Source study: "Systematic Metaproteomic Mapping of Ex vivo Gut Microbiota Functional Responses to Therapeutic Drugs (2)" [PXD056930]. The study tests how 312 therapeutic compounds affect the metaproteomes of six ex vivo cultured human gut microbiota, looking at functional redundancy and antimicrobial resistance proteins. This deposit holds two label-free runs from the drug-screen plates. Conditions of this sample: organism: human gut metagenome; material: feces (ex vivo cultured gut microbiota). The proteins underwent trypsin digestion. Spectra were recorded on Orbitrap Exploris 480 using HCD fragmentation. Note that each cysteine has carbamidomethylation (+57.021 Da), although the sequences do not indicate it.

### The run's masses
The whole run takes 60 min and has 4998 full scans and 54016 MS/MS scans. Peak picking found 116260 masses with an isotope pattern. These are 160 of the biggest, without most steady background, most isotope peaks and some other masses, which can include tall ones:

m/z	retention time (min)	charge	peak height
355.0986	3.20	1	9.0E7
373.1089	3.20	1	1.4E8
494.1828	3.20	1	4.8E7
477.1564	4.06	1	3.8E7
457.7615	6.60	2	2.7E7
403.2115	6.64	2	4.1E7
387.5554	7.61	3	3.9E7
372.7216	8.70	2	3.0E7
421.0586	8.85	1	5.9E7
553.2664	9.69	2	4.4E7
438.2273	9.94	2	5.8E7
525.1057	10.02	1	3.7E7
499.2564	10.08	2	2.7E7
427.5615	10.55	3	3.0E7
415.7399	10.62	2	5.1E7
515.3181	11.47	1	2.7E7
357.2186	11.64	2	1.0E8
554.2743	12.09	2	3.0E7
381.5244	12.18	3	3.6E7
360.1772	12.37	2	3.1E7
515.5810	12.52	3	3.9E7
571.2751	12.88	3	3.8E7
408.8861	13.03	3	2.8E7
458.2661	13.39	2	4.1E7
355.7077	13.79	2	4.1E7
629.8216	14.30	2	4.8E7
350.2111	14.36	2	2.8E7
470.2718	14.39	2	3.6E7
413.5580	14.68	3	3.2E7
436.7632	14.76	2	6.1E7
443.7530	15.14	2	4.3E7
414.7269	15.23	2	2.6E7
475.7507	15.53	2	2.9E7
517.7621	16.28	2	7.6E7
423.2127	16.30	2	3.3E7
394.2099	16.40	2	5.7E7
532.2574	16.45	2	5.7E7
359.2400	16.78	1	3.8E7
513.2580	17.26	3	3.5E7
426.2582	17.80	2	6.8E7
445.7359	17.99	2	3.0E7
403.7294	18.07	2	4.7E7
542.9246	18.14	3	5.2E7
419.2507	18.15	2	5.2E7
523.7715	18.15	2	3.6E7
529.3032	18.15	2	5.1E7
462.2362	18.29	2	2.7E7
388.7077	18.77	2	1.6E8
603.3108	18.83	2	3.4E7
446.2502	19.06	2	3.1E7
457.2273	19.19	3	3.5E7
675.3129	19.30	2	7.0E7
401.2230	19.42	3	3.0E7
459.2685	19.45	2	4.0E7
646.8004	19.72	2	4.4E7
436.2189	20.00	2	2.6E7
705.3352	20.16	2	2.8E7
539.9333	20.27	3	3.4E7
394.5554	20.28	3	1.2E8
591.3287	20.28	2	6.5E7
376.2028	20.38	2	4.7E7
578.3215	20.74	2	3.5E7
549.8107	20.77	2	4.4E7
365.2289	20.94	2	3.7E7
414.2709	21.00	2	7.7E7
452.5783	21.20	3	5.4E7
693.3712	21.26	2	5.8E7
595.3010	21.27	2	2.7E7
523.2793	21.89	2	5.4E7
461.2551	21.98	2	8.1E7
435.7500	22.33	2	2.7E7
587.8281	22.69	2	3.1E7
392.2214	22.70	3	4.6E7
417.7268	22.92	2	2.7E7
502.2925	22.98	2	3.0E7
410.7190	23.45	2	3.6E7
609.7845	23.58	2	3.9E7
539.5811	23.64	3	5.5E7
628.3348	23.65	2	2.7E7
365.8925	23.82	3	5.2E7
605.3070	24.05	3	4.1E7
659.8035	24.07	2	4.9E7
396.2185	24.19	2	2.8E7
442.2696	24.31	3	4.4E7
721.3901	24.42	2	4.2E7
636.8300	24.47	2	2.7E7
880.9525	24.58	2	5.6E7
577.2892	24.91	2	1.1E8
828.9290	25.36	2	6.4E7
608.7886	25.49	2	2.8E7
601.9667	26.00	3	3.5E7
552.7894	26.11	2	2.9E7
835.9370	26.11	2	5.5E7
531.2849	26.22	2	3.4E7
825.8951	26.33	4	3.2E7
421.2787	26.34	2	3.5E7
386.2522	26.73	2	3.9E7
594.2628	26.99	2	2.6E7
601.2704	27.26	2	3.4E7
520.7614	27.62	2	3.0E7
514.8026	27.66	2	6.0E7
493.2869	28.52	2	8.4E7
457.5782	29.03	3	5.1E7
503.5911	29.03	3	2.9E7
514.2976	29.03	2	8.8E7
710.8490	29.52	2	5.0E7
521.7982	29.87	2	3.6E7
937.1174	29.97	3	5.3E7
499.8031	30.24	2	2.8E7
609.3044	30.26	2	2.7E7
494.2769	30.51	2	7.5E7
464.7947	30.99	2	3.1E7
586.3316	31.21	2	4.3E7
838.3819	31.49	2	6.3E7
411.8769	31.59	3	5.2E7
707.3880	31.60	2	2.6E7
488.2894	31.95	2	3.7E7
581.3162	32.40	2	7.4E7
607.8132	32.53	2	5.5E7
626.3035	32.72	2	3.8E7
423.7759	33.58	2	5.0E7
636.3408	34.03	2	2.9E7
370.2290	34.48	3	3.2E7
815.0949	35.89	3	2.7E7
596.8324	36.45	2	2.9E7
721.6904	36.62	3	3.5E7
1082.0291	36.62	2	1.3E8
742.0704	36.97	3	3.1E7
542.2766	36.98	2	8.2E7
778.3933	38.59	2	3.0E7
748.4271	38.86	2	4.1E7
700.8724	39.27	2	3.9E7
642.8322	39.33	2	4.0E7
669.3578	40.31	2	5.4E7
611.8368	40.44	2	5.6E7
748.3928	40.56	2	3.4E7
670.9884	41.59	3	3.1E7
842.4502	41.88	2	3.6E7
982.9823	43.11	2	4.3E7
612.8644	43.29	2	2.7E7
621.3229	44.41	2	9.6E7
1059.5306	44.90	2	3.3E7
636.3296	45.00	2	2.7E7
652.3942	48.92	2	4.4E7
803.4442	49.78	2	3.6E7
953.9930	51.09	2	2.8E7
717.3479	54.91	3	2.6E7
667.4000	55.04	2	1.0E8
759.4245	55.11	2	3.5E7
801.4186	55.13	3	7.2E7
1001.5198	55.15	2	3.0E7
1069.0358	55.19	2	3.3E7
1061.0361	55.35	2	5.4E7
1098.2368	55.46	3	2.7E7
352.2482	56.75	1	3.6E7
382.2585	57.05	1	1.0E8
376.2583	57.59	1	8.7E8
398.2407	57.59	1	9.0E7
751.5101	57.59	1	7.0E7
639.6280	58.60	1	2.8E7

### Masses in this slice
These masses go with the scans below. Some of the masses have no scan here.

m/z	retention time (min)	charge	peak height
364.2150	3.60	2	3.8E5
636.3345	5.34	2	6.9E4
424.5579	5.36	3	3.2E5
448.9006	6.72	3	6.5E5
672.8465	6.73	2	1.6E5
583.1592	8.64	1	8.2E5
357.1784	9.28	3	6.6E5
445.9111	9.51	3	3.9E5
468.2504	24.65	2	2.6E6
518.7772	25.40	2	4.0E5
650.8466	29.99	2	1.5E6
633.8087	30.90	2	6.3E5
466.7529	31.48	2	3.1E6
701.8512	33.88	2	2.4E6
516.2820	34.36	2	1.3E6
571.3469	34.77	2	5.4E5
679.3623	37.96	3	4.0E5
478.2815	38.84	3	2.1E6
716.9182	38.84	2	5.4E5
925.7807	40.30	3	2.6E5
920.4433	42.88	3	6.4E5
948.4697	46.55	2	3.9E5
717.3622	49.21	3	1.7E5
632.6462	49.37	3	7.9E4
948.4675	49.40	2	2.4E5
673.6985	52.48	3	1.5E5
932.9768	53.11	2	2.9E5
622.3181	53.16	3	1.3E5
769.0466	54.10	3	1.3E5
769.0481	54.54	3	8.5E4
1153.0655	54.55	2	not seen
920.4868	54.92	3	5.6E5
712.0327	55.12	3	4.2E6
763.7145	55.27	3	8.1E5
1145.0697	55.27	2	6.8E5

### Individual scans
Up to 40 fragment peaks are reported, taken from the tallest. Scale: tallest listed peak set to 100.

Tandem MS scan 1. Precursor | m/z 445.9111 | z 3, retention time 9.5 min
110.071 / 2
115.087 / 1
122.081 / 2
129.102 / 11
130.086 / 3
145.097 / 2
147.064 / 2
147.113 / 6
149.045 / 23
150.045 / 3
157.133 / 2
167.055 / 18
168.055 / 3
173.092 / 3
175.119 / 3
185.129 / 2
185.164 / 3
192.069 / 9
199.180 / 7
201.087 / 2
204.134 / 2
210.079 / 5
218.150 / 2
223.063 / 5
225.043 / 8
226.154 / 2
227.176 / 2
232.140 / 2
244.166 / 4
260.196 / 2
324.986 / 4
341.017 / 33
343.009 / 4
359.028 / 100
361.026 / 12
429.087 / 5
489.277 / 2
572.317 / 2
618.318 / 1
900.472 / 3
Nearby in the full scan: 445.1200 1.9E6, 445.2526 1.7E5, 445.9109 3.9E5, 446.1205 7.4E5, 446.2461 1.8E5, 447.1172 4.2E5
Potential peptides: unknown

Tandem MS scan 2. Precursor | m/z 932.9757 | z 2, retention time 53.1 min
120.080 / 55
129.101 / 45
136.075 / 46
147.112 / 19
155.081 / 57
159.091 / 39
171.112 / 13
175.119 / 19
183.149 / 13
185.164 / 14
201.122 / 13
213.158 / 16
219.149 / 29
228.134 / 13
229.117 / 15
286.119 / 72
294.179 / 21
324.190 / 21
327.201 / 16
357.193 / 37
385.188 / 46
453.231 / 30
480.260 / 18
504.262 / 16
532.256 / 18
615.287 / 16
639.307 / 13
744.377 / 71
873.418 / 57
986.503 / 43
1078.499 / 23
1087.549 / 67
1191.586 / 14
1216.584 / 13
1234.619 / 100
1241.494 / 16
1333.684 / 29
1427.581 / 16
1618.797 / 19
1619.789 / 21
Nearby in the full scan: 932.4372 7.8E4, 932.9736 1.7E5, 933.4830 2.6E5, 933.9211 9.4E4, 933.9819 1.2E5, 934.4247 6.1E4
Potential peptides:
  FVPGMVFTIEPMVNAGR - secure, 99%
Fragment annotation: Imm-F 120.08 | int PG 155.08 | y1+ 175.12 | a2+ 219.15 | int PGM 286.12 | int VPGM 385.19 | a5+ 504.26 | b5+ 532.26 | y7+ 744.38 | y8+ 873.42 | y9+ 986.50 | y10+ 1087.55 | y11+ 1234.62 | y12+ 1333.68 | y15+ 1618.80 | y15+ 13C 1619.79

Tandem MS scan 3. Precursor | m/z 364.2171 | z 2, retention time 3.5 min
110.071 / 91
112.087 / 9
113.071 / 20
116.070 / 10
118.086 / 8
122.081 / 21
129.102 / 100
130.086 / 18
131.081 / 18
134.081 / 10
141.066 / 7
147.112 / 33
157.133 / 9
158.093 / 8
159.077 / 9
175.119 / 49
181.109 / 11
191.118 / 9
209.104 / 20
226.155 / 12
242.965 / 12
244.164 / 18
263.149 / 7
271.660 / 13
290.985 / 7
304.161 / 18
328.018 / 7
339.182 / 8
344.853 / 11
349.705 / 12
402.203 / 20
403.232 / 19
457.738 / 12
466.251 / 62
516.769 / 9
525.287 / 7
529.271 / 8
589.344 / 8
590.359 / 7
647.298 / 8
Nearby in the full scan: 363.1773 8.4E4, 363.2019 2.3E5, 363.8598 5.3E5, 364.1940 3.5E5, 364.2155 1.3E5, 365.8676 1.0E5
Potential peptides: unassigned

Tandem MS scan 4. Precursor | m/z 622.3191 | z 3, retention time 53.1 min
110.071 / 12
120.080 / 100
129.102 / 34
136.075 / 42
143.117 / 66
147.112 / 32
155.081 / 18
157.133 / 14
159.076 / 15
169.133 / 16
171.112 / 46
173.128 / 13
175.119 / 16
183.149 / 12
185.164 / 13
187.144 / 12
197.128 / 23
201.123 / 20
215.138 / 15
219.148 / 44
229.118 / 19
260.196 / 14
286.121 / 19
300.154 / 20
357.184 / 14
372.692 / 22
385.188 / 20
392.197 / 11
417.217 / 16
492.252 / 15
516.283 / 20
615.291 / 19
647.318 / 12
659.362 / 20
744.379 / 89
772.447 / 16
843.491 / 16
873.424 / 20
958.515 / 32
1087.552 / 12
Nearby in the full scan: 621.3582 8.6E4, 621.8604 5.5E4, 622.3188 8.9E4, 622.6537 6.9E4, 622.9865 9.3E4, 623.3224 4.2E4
The same neutral mass as scan 2, at another charge and at about the same time. Shared peaks include scan 2's y1+, y7+, y8+ and y10+.
Potential peptides:
  FVPGMVFTIEPMVNAGR - probable, 90%
Fragment annotation: Imm-F 120.08 | y1+ 175.12 | a2+ 219.15 | int PGM 286.12 | y7++ 372.69 | int VPGM 385.19 | y4+ 417.22 | y5+ 516.28 | y6+ 647.32 | y7+ 744.38 | y8+ 873.42 | y10+ 1087.55

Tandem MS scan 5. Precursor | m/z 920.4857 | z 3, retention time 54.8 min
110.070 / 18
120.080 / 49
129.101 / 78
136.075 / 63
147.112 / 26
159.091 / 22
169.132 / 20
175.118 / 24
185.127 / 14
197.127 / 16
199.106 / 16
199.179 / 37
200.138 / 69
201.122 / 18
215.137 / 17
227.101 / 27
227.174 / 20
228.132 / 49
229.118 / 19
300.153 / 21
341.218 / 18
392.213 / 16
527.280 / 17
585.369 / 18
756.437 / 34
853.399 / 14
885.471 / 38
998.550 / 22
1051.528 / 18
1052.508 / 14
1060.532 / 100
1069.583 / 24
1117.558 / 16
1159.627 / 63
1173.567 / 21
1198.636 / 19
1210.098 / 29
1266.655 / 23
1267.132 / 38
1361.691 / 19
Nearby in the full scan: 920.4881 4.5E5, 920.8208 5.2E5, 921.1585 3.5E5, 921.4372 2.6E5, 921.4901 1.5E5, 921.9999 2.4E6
Potential peptides:
  NLIDALPEALATTDRICSSINVGSTK - probable, 90%
Fragment annotation: y1-H2O+ 129.10 | y1+ 147.11 | a2+ 200.14 | b2+ 228.13 | int IDA 300.15 | b3+ 341.22 | y4+ 392.21 | b5+ 527.28 | y20-H2O++ 1051.53 | y10+ 1052.51 | y20++ 1060.53 | y23++ 1210.10 | y24++ 1266.66

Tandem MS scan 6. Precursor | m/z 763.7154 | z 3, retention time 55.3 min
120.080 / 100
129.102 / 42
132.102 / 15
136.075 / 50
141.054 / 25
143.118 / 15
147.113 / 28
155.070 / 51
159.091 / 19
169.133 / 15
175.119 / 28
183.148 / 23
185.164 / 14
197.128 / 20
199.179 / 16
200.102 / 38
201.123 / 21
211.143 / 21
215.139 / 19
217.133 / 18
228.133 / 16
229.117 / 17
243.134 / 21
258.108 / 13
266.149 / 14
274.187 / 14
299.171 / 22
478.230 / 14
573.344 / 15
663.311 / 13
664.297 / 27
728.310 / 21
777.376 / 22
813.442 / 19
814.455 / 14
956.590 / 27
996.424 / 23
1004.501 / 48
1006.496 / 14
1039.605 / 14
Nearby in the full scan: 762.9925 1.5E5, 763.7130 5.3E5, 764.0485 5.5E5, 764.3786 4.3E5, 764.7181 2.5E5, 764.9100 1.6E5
Potential peptides:
  AQVASISAADEEIGGLIADAMEK - probable, 90%
Fragment annotation: y1-H2O+ 129.10 | y1+ 147.11 | b2+ 200.10 | int IGG 228.13 | int AAD 258.11 | b3+ 299.17 | y4+ 478.23 | y6+ 664.30 | y7+ 777.38 | y10+ 1004.50

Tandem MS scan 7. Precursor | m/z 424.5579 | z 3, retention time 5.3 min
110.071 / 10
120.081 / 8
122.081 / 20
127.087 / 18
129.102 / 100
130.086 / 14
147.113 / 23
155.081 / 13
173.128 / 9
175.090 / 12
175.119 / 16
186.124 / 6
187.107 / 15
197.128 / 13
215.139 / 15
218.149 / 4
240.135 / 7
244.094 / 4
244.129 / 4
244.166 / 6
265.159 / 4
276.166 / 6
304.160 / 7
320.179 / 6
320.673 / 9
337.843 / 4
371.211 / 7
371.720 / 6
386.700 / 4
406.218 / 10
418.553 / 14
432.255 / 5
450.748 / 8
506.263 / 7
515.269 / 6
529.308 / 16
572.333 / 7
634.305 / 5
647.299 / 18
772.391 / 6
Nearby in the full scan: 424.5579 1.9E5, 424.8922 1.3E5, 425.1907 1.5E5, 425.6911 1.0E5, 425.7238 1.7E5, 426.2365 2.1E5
Potential peptides:
  ELEKDQPKER - secure, 99%
Fragment annotation: y1+ 175.12 | a2+ 215.14 | y4++ 265.16 | y2+ 304.16 | y5-H2O++ 320.18 | y5-NH3++ 320.67 | y6++ 386.70 | p-H2O+++ 418.55 | y3+ 432.26 | y7++ 450.75 | y8-H2O++ 506.26 | y8++ 515.27 | y4+ 529.31 | y6+ 772.39

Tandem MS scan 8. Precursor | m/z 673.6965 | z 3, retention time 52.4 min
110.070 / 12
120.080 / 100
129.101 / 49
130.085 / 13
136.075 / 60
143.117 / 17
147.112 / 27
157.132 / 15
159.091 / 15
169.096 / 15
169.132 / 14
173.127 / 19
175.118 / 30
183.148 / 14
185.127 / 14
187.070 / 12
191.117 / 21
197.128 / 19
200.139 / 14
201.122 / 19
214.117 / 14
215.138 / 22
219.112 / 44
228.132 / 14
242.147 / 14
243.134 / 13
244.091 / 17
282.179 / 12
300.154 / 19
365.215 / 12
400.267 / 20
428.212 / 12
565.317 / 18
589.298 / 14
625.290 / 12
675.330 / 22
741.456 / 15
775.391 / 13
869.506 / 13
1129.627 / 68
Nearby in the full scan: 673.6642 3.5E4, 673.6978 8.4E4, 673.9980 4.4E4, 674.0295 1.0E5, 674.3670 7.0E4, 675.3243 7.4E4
Potential peptides:
  FAIQDALMPYQDLLPKR - probable, 90%
Fragment annotation: Imm-F 120.08 | Imm-Y 136.08 | int AI-CO 157.13 | y1+ 175.12 | int AI 185.13 | int DA 187.07 | a2+ 191.12 | b2+ 219.11 | int IQ 242.15 | int QD 244.09 | int DAL 300.15 | y3+ 400.27 | int AIQD 428.21 | y9++ 565.32 | y6+ 741.46 | y7+ 869.51 | y9+ 1129.63

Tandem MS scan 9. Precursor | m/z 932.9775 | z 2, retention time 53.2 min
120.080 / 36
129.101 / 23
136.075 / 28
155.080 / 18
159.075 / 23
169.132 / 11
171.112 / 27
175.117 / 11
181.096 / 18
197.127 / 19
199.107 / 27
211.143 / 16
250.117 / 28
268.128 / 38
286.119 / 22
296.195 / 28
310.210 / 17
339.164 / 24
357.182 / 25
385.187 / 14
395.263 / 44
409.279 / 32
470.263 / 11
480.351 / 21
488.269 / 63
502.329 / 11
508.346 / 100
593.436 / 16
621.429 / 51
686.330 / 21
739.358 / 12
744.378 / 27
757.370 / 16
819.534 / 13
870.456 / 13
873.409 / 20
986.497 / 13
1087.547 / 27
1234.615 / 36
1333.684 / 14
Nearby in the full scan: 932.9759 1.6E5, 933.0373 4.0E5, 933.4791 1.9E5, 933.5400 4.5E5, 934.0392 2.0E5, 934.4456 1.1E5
Same precursor as scan 2 and at about the same time. Shared peaks include scan 2's y1+, y7+, y8+, y9+, y10+, y11+ and y12+.
Potential peptides:
  FVPGMVFTIEPMVNAGR - probable, 90%
Fragment annotation: Imm-F 120.08 | y1+ 175.12 | y7+ 744.38 | y8+ 873.41 | y9+ 986.50 | y10+ 1087.55 | y11+ 1234.62 | y12+ 1333.68

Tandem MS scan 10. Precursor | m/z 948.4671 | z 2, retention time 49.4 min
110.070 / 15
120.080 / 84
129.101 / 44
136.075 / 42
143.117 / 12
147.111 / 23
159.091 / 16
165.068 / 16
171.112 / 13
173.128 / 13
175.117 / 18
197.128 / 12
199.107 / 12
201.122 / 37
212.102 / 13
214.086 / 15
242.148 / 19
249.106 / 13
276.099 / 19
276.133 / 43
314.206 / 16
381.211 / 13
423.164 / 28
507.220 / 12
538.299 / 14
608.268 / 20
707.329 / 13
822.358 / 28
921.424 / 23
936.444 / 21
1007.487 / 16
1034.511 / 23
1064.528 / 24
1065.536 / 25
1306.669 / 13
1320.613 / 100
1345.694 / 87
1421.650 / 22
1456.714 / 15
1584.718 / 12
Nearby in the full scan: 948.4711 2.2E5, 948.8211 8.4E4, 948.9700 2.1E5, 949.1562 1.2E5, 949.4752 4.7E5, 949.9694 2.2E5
Potential peptides:
  GAFM[Oxidation]QPTLLVDVTNDMK - secure, 99%
Fragment annotation: Imm-F 120.08 | y1-H2O+ 129.10 | y1+ 147.11 | b3+ 276.13 | b4+ 423.16 | y4+ 507.22 | y5+ 608.27 | y6+ 707.33 | y7+ 822.36 | y8+ 921.42 | y9+ 1034.51 | y12+ 1345.69 | y13-NH3+ 1456.71

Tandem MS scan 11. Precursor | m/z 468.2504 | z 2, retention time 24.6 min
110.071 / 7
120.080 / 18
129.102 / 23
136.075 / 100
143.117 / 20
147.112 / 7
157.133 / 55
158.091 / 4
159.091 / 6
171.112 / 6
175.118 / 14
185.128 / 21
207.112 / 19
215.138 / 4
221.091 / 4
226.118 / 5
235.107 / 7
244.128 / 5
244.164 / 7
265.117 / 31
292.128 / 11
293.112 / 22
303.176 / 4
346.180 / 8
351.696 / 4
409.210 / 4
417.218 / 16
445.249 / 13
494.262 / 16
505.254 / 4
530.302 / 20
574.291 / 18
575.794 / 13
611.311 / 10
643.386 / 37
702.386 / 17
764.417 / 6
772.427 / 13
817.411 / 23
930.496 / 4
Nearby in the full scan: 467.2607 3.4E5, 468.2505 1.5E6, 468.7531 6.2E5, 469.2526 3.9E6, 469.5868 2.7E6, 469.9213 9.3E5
Potential peptides:
  YELLNAGR - secure, 99%
Fragment annotation: Imm-Y 136.08 | y1-NH3+ 158.09 | y1+ 175.12 | a2+ 265.12 | b2+ 293.11 | y3+ 303.18 | y4+ 417.22 | y5+ 530.30 | y6+ 643.39 | y7+ 772.43

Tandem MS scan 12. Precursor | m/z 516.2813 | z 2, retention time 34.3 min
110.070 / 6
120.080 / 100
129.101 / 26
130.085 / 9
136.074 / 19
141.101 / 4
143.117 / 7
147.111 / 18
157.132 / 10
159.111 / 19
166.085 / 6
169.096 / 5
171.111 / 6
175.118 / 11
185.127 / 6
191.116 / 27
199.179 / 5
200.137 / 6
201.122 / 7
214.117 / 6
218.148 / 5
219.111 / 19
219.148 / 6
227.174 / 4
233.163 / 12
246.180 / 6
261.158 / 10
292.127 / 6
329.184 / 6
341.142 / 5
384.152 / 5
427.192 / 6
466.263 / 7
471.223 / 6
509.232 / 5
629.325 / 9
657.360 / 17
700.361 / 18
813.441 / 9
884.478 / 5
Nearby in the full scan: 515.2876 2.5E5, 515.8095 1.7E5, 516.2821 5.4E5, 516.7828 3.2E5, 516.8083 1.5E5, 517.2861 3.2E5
Potential peptides:
  FAIAYGYVK - secure, 99%
Fragment annotation: Imm-F 120.08 | y1-H2O+ 129.10 | y1-NH3+ 130.09 | Imm-Y 136.07 | y1+ 147.11 | int AI-CO 157.13 | int AI 185.13 | a2+ 191.12 | b2+ 219.11 | y2+ 246.18 | int AYG 292.13 | int YGY 384.15 | y4+ 466.26 | y5+ 629.33 | y6+ 700.36 | y7+ 813.44 | y8+ 884.48

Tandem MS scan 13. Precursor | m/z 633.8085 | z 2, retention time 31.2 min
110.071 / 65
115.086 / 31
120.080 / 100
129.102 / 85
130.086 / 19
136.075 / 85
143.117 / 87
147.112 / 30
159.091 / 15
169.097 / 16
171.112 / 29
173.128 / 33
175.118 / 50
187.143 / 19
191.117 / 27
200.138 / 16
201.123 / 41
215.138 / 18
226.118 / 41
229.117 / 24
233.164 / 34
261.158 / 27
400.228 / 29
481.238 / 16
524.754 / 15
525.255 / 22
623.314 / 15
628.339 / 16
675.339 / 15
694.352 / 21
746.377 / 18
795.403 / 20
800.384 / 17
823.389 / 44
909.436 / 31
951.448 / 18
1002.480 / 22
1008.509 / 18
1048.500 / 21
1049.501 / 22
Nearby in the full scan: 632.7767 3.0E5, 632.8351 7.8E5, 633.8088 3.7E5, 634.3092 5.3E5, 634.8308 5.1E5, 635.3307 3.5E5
Potential peptides:
  AFPQEAAEFTR - probable, 95%
Fragment annotation: Imm-F 120.08 | y1+ 175.12 | a2+ 191.12 | y9++ 524.75 | y5+ 623.31 | y6+ 694.35 | y7+ 823.39 | y8+ 951.45 | y9+ 1048.50 | y9+ 13C 1049.50

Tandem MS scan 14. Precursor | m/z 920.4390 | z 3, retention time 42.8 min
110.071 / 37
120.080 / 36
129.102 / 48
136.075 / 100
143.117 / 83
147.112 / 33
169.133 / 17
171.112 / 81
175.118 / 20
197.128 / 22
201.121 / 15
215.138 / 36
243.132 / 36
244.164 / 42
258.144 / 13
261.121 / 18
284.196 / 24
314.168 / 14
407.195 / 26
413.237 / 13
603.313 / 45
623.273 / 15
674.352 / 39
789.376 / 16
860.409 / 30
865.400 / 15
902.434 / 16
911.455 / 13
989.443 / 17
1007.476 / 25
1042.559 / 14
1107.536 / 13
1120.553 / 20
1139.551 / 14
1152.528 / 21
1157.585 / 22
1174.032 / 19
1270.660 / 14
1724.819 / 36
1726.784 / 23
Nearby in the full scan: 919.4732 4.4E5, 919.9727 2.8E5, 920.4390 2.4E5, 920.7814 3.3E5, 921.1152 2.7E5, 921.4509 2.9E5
Potential peptides:
  AVIEAAEDVHPLNFTYEADAPVMEK - probable, 90%
Fragment annotation: Imm-H 110.07 | Imm-F 120.08 | y1-H2O+ 129.10 | Imm-Y 136.08 | a2+ 143.12 | y1+ 147.11 | int PV-CO 169.13 | b2+ 171.11 | int PV 197.13 | int IE-CO 215.14 | int IE 243.13 | y2-H2O+ 258.14 | b3+ 284.20 | int IEA 314.17 | y3+ 407.20 | b4+ 413.24 | y5+ 603.31 | y6+ 674.35 | y7+ 789.38 | y8+ 860.41 | y9+ 989.44 | y10+ 1152.53 | y21++ 1174.03 | y15+ 1724.82

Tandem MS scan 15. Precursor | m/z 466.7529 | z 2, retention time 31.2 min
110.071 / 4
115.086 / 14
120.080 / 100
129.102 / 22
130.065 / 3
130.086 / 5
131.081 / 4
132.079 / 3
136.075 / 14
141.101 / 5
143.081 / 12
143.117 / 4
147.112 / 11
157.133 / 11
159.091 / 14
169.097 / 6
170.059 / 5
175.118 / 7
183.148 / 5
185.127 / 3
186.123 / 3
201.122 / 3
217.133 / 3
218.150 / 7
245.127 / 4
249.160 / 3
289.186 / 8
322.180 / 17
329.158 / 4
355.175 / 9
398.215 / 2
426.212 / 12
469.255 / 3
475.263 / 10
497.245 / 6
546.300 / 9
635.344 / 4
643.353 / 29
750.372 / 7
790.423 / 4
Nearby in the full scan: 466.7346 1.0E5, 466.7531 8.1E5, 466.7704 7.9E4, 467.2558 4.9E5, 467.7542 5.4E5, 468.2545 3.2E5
Potential peptides:
  AAFPAWAAK - secure, 99%
Fragment annotation: a2+ 115.09 | Imm-F 120.08 | y1-H2O+ 129.10 | y1-NH3+ 130.09 | int PA-CO 141.10 | b2+ 143.08 | y1+ 147.11 | Imm-W 159.09 | int PA 169.10 | y2-NH3+ 201.12 | int FP-CO 217.13 | y2+ 218.15 | int FP 245.13 | y3+ 289.19 | y6++ 322.18 | int AWA 329.16 | int PAW 355.18 | int PAWA 426.21 | y4+ 475.26 | int PAWAA 497.25 | y5+ 546.30 | y6+ 643.35 | y7+ 790.42

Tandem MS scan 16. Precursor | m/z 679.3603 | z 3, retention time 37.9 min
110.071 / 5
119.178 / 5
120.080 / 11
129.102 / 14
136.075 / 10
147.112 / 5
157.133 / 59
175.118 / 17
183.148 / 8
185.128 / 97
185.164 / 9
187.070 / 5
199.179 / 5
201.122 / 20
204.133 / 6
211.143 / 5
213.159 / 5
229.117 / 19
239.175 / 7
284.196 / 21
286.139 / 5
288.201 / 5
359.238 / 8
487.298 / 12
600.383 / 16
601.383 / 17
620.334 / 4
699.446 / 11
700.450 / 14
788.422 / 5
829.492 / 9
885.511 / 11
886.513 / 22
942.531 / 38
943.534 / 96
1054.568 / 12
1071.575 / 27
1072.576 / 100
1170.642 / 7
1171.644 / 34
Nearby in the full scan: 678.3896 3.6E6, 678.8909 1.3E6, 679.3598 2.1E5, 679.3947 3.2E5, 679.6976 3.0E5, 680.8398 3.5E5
Potential peptides:
  LATPIINDNAEYKFEIGK - uncertain, 60%
Fragment annotation: Imm-F 120.08 | y1-H2O+ 129.10 | Imm-Y 136.08 | y1+ 147.11 | a2+ 157.13 | b2+ 185.13 | y2+ 204.13
Probably co-isolated: ALVEGGEVIQALR/2 at m/z 677.89, with y1+ 175.12 | b3+ 284.20 | y2+ 288.20 | y3+ 359.24 | y4+ 487.30 | y5+ 600.38 | y6+ 699.45 | y8+ 885.51 | y9+ 942.53 | y10+ 1071.58 | y11+ 1170.64

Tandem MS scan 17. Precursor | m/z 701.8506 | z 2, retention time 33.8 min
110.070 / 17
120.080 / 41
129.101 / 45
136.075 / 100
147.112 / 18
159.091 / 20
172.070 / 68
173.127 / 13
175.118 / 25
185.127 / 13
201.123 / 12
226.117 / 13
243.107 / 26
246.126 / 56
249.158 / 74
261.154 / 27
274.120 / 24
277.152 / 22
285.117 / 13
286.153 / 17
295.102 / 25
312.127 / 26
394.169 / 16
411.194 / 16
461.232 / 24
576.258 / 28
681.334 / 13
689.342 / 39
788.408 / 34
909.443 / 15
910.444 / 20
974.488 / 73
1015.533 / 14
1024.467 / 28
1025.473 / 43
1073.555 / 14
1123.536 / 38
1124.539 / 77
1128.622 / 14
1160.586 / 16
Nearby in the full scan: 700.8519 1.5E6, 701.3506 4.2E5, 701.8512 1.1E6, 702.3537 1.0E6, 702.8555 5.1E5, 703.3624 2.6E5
Potential peptides:
  GNASVWVIDAENK - secure, 99%
Fragment annotation: y1-H2O+ 129.10 | y1+ 147.11 | Imm-W 159.09 | b2+ 172.07 | b3+ 243.11 | y2+ 261.15 | int VW 286.15 | b4-H2O+ 312.13 | b5-H2O+ 411.19 | y4+ 461.23 | y5+ 576.26 | y6+ 689.34 | y7+ 788.41 | y8+ 974.49 | y9+ 1073.56 | b11-H2O+ 1124.54 | y10+ 1160.59

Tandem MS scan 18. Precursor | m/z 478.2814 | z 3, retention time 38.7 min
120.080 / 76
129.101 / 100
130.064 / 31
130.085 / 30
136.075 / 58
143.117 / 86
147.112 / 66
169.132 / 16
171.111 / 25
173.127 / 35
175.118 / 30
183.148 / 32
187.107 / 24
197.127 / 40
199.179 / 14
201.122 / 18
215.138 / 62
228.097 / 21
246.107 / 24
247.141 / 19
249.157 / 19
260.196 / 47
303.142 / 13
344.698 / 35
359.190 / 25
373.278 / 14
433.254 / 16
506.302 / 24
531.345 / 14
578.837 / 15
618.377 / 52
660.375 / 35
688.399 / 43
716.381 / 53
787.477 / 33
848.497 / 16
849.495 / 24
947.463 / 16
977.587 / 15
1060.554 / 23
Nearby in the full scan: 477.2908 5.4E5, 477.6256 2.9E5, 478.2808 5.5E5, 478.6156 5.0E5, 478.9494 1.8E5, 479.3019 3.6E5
Potential peptides:
  LYRPWVSASLLK - probable, 85%
  LYRPWVSSALLK - outside chance, 5%
Fragment annotation (first sequence): y1-H2O+ 129.10 | y1-NH3+ 130.09 | Imm-Y 136.08 | y1+ 147.11 | int SAS-H2O 228.10 | int SAS 246.11 | a2+ 249.16 | y2+ 260.20 | int SASL 359.19 | y3+ 373.28 | b3+ 433.25 | y5+ 531.35 | y10++ 578.84 | y6+ 618.38 | y11++ 660.38 | b5+ 716.38 | b9+ 1060.55

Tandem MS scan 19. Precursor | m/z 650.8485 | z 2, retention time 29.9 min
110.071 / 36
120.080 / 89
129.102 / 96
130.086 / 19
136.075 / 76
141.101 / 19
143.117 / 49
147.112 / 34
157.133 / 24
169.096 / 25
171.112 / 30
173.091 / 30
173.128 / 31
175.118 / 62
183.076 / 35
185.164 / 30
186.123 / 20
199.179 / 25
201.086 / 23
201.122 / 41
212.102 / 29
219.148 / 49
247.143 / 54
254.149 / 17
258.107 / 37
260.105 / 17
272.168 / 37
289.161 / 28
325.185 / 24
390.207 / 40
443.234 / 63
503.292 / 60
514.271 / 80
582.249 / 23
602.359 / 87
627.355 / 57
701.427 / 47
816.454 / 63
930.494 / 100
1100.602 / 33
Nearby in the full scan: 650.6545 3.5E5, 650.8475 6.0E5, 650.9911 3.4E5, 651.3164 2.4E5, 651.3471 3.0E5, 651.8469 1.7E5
Potential peptides:
  EAGLNDVVLTGGR - secure, 99%
Fragment annotation: a2+ 173.09 | y1+ 175.12 | b2-H2O+ 183.08 | b2+ 201.09 | b3+ 258.11 | y3+ 289.16 | y4+ 390.21 | y5+ 503.29 | b6-H2O+ 582.25 | y6+ 602.36 | y7+ 701.43 | y8+ 816.45 | y9+ 930.49 | y11+ 1100.60

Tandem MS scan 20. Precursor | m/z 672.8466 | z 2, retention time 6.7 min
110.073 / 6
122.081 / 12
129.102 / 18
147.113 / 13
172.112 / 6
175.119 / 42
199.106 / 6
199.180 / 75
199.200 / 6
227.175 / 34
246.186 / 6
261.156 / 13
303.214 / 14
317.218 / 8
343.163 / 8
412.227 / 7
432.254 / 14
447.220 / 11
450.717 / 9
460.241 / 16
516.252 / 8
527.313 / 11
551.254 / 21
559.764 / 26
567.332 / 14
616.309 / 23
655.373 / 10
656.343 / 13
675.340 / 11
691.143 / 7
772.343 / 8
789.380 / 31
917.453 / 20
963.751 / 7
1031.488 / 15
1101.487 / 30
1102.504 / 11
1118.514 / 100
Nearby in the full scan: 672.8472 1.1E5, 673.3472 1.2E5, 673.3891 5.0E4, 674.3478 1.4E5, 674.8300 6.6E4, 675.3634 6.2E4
Potential peptides:
  ILSNQNNEEKR - secure, 99%
Fragment annotation: y1+ 175.12 | a2+ 199.18 | b2+ 227.18 | y2+ 303.21 | y3+ 432.25 | y7-NH3++ 450.72 | y8++ 516.25 | y9-NH3++ 551.25 | y9++ 559.76 | y10++ 616.31 | y5+ 675.34 | y6-NH3+ 772.34 | y6+ 789.38 | y7+ 917.45 | y8+ 1031.49 | y9-NH3+ 1101.49 | y9+ 1118.51

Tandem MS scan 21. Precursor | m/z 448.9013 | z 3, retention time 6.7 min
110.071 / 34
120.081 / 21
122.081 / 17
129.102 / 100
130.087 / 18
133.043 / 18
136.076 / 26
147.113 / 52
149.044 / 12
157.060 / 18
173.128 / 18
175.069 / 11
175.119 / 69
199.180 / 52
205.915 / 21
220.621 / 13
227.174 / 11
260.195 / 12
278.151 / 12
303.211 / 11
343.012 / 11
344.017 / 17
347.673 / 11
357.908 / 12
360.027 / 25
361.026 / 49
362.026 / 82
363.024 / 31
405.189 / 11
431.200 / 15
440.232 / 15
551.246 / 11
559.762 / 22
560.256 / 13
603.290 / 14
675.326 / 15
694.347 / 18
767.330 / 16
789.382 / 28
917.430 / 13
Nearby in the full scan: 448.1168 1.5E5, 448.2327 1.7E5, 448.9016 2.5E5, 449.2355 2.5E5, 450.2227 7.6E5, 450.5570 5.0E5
Same neutral mass as scan 20, at another charge and at about the same time. Recurring here: scan 20's b2+, y1+, y2+, y5+, y6+ and y9++.
Potential peptides:
  ILSNQNNEEKR - secure, 99%
Fragment annotation: y1+ 175.12 | a2+ 199.18 | b2+ 227.17 | y2+ 303.21 | y9-NH3++ 551.25 | y9++ 559.76 | y5+ 675.33 | y6+ 789.38 | y7+ 917.43

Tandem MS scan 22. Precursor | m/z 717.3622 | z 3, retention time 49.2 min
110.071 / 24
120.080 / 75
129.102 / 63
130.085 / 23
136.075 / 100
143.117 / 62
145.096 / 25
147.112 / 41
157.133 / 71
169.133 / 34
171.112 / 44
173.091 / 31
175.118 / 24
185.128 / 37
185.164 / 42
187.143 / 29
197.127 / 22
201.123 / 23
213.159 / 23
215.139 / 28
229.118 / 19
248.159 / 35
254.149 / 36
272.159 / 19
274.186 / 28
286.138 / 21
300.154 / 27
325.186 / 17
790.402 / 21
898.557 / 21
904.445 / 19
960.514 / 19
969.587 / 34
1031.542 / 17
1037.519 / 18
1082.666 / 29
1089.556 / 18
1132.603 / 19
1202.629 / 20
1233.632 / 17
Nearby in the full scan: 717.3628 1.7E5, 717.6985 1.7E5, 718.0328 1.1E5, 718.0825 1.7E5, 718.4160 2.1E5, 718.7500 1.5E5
Potential peptides:
  GLTAATGM[Oxidation]DALTHAIEGYITK - probable, 90%
Fragment annotation: Imm-H 110.07 | y1-H2O+ 129.10 | y1-NH3+ 130.09 | Imm-Y 136.08 | a2+ 143.12 | y1+ 147.11 | b2+ 171.11 | y2+ 248.16 | b3-H2O+ 254.15 | b3+ 272.16 | int DAL 300.15 | b4-H2O+ 325.19 | y17++ 904.45 | y9+ 1031.54 | y10+ 1132.60

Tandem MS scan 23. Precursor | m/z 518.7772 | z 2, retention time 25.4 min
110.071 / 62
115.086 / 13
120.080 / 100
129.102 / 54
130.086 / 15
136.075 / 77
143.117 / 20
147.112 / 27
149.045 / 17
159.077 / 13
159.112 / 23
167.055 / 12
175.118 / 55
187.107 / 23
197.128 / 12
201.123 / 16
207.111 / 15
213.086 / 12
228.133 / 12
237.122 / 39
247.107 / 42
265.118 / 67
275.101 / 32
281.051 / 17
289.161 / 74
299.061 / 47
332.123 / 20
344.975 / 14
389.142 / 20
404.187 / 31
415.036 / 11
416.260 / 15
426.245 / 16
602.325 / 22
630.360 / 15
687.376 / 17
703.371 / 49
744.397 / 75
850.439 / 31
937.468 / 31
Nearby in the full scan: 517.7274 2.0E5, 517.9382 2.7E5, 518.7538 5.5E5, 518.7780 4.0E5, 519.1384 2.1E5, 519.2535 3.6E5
Potential peptides:
  VSFTADQIR - secure, 99%
Fragment annotation: Imm-F 120.08 | a2+ 159.11 | y1+ 175.12 | b2+ 187.11 | y3+ 416.26 | y5+ 602.33 | y6+ 703.37 | y7+ 850.44 | y8+ 937.47

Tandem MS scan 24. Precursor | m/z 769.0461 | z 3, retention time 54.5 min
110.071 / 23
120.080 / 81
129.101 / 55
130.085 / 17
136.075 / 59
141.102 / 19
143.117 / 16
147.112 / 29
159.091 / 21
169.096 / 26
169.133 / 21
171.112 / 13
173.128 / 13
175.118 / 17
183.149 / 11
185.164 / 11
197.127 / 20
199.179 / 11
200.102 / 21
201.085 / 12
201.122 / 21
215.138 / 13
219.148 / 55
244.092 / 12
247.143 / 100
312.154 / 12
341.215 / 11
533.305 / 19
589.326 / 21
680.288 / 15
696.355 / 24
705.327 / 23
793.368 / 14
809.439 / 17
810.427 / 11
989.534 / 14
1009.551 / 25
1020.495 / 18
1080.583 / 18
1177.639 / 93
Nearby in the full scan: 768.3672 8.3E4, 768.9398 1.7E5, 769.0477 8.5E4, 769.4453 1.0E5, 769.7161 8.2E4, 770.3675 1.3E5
Against scan 6, this peptide measures about 15.99 Da heavier. Shared peaks include scan 6's b2+ and y1+. Shifted by that mass: that scan's y6+ to 680.29, y7+ to 793.37, y10+ to 1020.50.
Potential peptides:
  AQVASISAADEEIGGLIADAM[Oxidation]EK - uncertain, 60%
Fragment annotation: y1-H2O+ 129.10 | y1-NH3+ 130.09 | y1+ 147.11 | b2+ 200.10 | y6+ 680.29 | y7+ 793.37 | y10+ 1020.50

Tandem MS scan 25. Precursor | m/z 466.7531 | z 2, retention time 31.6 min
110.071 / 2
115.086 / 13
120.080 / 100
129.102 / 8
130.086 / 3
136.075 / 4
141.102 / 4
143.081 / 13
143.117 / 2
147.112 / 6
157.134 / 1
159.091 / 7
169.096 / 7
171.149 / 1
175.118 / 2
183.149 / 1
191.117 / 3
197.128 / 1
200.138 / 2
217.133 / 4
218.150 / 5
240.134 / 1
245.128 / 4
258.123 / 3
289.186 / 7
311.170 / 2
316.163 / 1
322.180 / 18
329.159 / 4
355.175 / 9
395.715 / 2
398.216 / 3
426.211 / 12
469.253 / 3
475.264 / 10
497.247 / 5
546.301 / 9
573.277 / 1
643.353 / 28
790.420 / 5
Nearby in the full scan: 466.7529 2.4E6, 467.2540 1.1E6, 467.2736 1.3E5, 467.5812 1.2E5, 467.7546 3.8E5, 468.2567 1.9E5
Same precursor as scan 15 and at about the same time. The peaks in common include scan 15's y1+, y2+, y3+, y4+, y5+, y6+, y6++ and y7+.
Potential peptides:
  AAFPAWAAK - secure, 99%
Fragment annotation: a2+ 115.09 | Imm-F 120.08 | y1-H2O+ 129.10 | y1-NH3+ 130.09 | int PA-CO 141.10 | b2+ 143.08 | y1+ 147.11 | Imm-W 159.09 | int PA 169.10 | y2-H2O+ 200.14 | int FP-CO 217.13 | y2+ 218.15 | int FP 245.13 | int AW 258.12 | y3+ 289.19 | int AFP 316.16 | y6++ 322.18 | int AWA 329.16 | int PAW 355.18 | y7++ 395.72 | int PAWA 426.21 | y4+ 475.26 | int PAWAA 497.25 | y5+ 546.30 | y6+ 643.35 | y7+ 790.42

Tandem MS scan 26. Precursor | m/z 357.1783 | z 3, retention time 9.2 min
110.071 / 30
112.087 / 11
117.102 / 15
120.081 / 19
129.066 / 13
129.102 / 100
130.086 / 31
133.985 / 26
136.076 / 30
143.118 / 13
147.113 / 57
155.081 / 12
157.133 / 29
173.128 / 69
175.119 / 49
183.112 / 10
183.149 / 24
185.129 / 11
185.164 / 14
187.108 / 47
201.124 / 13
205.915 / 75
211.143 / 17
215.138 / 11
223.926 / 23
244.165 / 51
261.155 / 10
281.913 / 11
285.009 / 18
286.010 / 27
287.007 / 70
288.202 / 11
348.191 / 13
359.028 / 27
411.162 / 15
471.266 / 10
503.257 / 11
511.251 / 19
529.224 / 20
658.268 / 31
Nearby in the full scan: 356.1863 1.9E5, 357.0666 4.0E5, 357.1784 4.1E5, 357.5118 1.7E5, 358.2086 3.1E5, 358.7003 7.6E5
Potential peptides:
  VQALECGHR - probable, 90%
Fragment annotation: Imm-H 110.07 | Imm-R-NH3 112.09 | y1+ 175.12 | y4+ 529.22 | y5+ 658.27

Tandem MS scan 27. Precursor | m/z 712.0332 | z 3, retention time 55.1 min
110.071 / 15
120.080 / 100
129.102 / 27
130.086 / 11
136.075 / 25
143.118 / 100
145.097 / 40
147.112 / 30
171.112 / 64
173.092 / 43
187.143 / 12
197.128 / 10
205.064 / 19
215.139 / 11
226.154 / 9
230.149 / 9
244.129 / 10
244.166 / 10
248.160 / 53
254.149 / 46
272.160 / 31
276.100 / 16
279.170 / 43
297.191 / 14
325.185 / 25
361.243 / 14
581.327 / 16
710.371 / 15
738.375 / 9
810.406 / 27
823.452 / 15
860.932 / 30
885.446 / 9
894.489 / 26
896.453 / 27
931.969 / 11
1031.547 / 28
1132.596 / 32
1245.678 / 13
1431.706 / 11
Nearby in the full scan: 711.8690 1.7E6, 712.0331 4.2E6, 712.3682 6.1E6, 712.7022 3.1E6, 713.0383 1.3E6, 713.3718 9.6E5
Relative to scan 22, this peptide measures about 15.99 Da lighter. Recurring here: scan 22's b2+, b3+, y1+, y2+, y9+ and y10+. Shifted by that mass, divided by the ion's charge: scan 22's y17++ to 896.45.
Potential peptides:
  GLTAATGMDALTHAIEGYITK - secure, 99%
Fragment annotation: Imm-H 110.07 | y1-H2O+ 129.10 | y1-NH3+ 130.09 | Imm-Y 136.08 | a2+ 143.12 | int TA-CO 145.10 | y1+ 147.11 | b2+ 171.11 | int TA 173.09 | int LT-CO 187.14 | int LT-H2O 197.13 | int LT 215.14 | y2-H2O+ 230.15 | int TAA 244.13 | a3+ 244.17 | y2+ 248.16 | b3-H2O+ 254.15 | b3+ 272.16 | b4-H2O+ 325.19 | y3+ 361.24 | y5+ 581.33 | y6+ 710.37 | y15++ 810.41 | y7+ 823.45 | y16++ 860.93 | y8+ 894.49 | y17++ 896.45 | y18++ 931.97 | y9+ 1031.55 | y10+ 1132.60 | y11+ 1245.68

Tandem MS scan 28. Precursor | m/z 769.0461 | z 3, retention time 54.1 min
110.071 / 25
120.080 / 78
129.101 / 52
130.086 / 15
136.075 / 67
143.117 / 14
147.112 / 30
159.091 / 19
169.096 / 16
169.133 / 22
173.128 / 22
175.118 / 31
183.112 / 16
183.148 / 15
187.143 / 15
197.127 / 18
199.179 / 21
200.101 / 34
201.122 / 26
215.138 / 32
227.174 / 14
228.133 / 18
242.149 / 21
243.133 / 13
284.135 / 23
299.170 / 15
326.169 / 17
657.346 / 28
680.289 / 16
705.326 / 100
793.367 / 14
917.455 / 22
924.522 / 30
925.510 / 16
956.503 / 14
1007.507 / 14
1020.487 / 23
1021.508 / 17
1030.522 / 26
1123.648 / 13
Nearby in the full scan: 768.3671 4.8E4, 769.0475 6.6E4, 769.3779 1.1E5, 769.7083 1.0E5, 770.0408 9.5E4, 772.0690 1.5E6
Compared with scan 6, the neutral mass is about 15.99 Da heavier. The peaks in common include that scan's b2+, b3+ and y1+. Moved by the same mass: scan 6's y6+ to 680.29, y7+ to 793.37, y10+ to 1020.49.
Potential peptides:
  AQVASISAADEEIGGLIADAM[Oxidation]EK - probable, 90%
Fragment annotation: y1-H2O+ 129.10 | y1-NH3+ 130.09 | y1+ 147.11 | b2+ 200.10 | b3+ 299.17 | b7+ 657.35 | y6+ 680.29 | y7+ 793.37 | y10+ 1020.49

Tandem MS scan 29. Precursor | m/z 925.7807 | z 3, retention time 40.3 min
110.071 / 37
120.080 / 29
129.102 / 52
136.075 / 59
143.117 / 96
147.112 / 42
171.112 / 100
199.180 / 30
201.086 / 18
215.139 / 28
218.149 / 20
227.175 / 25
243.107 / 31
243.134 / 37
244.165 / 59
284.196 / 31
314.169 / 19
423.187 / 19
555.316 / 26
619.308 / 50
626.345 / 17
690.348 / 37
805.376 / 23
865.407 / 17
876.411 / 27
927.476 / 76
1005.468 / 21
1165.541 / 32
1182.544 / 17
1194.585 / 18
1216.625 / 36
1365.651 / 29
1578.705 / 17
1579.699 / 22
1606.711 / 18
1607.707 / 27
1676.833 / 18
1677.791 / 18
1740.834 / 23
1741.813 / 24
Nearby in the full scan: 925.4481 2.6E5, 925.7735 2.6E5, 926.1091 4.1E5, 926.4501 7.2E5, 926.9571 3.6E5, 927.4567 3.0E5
Relative to scan 14, this peptide measures about 16.03 Da heavier. The peaks in common include scan 14's b2+, b3+ and y1+. Shifted by that mass: scan 14's y9+ to 1005.47, y15+ to 1740.83.
Potential peptides:
  AVIEAAEDVHPLNFTYEADAPVM[Oxidation]EK - probable, 90%
Fragment annotation: Imm-H 110.07 | Imm-F 120.08 | y1-H2O+ 129.10 | Imm-Y 136.08 | a2+ 143.12 | y1+ 147.11 | b2+ 171.11 | int EA 201.09 | int IE-CO 215.14 | int IE 243.13 | b3+ 284.20 | int IEA 314.17 | y3+ 423.19 | b6+ 555.32 | y5+ 619.31 | y6-CH4SO+ 626.35 | y6+ 690.35 | y7+ 805.38 | y8+ 876.41 | y9+ 1005.47 | y15+ 1740.83

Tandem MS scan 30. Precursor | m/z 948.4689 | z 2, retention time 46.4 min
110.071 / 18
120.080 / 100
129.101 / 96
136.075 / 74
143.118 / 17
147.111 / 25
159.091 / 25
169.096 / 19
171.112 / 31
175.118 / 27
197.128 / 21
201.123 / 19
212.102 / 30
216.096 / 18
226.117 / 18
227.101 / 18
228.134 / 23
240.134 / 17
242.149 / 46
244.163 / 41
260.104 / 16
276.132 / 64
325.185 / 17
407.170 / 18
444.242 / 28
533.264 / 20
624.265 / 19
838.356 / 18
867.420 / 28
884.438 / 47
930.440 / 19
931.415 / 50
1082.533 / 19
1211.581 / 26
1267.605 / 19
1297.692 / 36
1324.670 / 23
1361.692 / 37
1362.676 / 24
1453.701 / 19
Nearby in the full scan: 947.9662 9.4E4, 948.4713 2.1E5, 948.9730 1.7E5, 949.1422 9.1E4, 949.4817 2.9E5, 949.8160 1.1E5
Potential peptides:
  GAFMQPTLLVDVTNDM[Oxidation]K - probable, 90%
Fragment annotation: Imm-F 120.08 | y1-H2O+ 129.10 | y1+ 147.11 | b3+ 276.13 | b4+ 407.17 | y5+ 624.27 | y7+ 838.36 | y15++ 884.44 | y12-CH4SO+ 1297.69 | y12+ 1361.69

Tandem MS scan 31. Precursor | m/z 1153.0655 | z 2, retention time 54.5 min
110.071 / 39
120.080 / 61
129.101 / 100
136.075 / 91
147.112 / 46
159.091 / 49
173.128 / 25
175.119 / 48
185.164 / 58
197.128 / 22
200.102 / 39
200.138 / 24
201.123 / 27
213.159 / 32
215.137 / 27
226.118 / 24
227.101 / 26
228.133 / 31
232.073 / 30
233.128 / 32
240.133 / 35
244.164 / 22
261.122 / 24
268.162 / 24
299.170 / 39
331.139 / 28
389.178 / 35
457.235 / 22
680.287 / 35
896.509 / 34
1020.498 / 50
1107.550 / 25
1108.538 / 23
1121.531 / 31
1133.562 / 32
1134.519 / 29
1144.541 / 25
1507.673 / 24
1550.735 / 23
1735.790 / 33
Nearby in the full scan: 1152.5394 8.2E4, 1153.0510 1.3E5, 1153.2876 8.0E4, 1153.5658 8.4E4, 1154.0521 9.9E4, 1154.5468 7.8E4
The same neutral mass as scan 28, at another charge and at about the same time. Recurring here: that scan's b2+, b3+, y1+, y6+ and y10+.
Potential peptides:
  AQVASISAADEEIGGLIADAM[Oxidation]EK - probable, 90%
Fragment annotation: y1-H2O+ 129.10 | y1+ 147.11 | b2+ 200.10 | int IGG 228.13 | b3+ 299.17 | b5+ 457.24 | y6+ 680.29 | y10+ 1020.50 | y22-H2O++ 1108.54 | p-NH3++ 1144.54 | y17+ 1735.79

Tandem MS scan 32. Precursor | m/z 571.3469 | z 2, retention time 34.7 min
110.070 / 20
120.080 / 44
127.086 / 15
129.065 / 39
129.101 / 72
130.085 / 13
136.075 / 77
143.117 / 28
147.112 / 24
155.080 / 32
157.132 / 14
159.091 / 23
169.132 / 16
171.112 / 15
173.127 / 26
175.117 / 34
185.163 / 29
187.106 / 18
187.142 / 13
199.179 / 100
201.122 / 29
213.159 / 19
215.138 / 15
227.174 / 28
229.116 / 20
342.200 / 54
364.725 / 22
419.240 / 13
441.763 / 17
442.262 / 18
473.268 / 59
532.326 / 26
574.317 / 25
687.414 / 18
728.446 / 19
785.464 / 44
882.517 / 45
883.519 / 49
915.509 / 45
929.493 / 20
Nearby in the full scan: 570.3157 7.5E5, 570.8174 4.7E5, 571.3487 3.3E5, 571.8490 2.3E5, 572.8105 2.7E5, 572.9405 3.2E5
Potential peptides:
  LIDILTPTQK - secure, 99%
Fragment annotation: y1-H2O+ 129.10 | y1-NH3+ 130.09 | y1+ 147.11 | a2+ 199.18 | b2+ 227.17 | b3+ 342.20 | y4+ 473.27 | y5+ 574.32 | y8+ 915.51
Probably co-isolated: GAEPGPVLMLR/2 at m/z 570.32, with b2+ 129.07 | y1+ 175.12 | y3+ 419.24 | y4+ 532.33 | y6+ 728.45 | y7+ 785.46 | y8+ 882.52

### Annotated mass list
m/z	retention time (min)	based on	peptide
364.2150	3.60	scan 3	unknown
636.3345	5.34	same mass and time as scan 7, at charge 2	ELEKDQPKER
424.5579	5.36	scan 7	ELEKDQPKER
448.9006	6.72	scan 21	ILSNQNNEEKR
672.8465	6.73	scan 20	ILSNQNNEEKR
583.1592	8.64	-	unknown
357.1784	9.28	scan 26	VQALECGHR
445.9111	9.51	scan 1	unknown
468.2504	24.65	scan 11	YELLNAGR
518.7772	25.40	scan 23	VSFTADQIR
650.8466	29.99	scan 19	EAGLNDVVLTGGR
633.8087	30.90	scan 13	AFPQEAAEFTR
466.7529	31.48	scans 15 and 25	AAFPAWAAK
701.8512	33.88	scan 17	GNASVWVIDAENK
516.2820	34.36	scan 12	FAIAYGYVK
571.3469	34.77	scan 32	LIDILTPTQK
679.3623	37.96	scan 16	LATPIINDNAEYKFEIGK (uncertain)
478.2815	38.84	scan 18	LYRPWVSASLLK
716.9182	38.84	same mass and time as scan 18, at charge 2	LYRPWVSASLLK
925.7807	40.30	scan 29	AVIEAAEDVHPLNFTYEADAPVM[Oxidation]EK
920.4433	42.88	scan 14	AVIEAAEDVHPLNFTYEADAPVMEK
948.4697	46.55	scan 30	GAFMQPTLLVDVTNDM[Oxidation]K
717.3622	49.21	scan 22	GLTAATGM[Oxidation]DALTHAIEGYITK
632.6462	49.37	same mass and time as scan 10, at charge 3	GAFM[Oxidation]QPTLLVDVTNDMK
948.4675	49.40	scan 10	GAFM[Oxidation]QPTLLVDVTNDMK
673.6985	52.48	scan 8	FAIQDALMPYQDLLPKR
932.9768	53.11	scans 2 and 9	FVPGMVFTIEPMVNAGR
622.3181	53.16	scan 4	FVPGMVFTIEPMVNAGR
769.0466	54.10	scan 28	AQVASISAADEEIGGLIADAM[Oxidation]EK
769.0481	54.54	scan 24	AQVASISAADEEIGGLIADAM[Oxidation]EK (uncertain)
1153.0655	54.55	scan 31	AQVASISAADEEIGGLIADAM[Oxidation]EK
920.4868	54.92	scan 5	NLIDALPEALATTDRICSSINVGSTK
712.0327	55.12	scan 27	GLTAATGMDALTHAIEGYITK
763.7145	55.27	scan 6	AQVASISAADEEIGGLIADAMEK
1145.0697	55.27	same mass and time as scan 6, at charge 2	AQVASISAADEEIGGLIADAMEK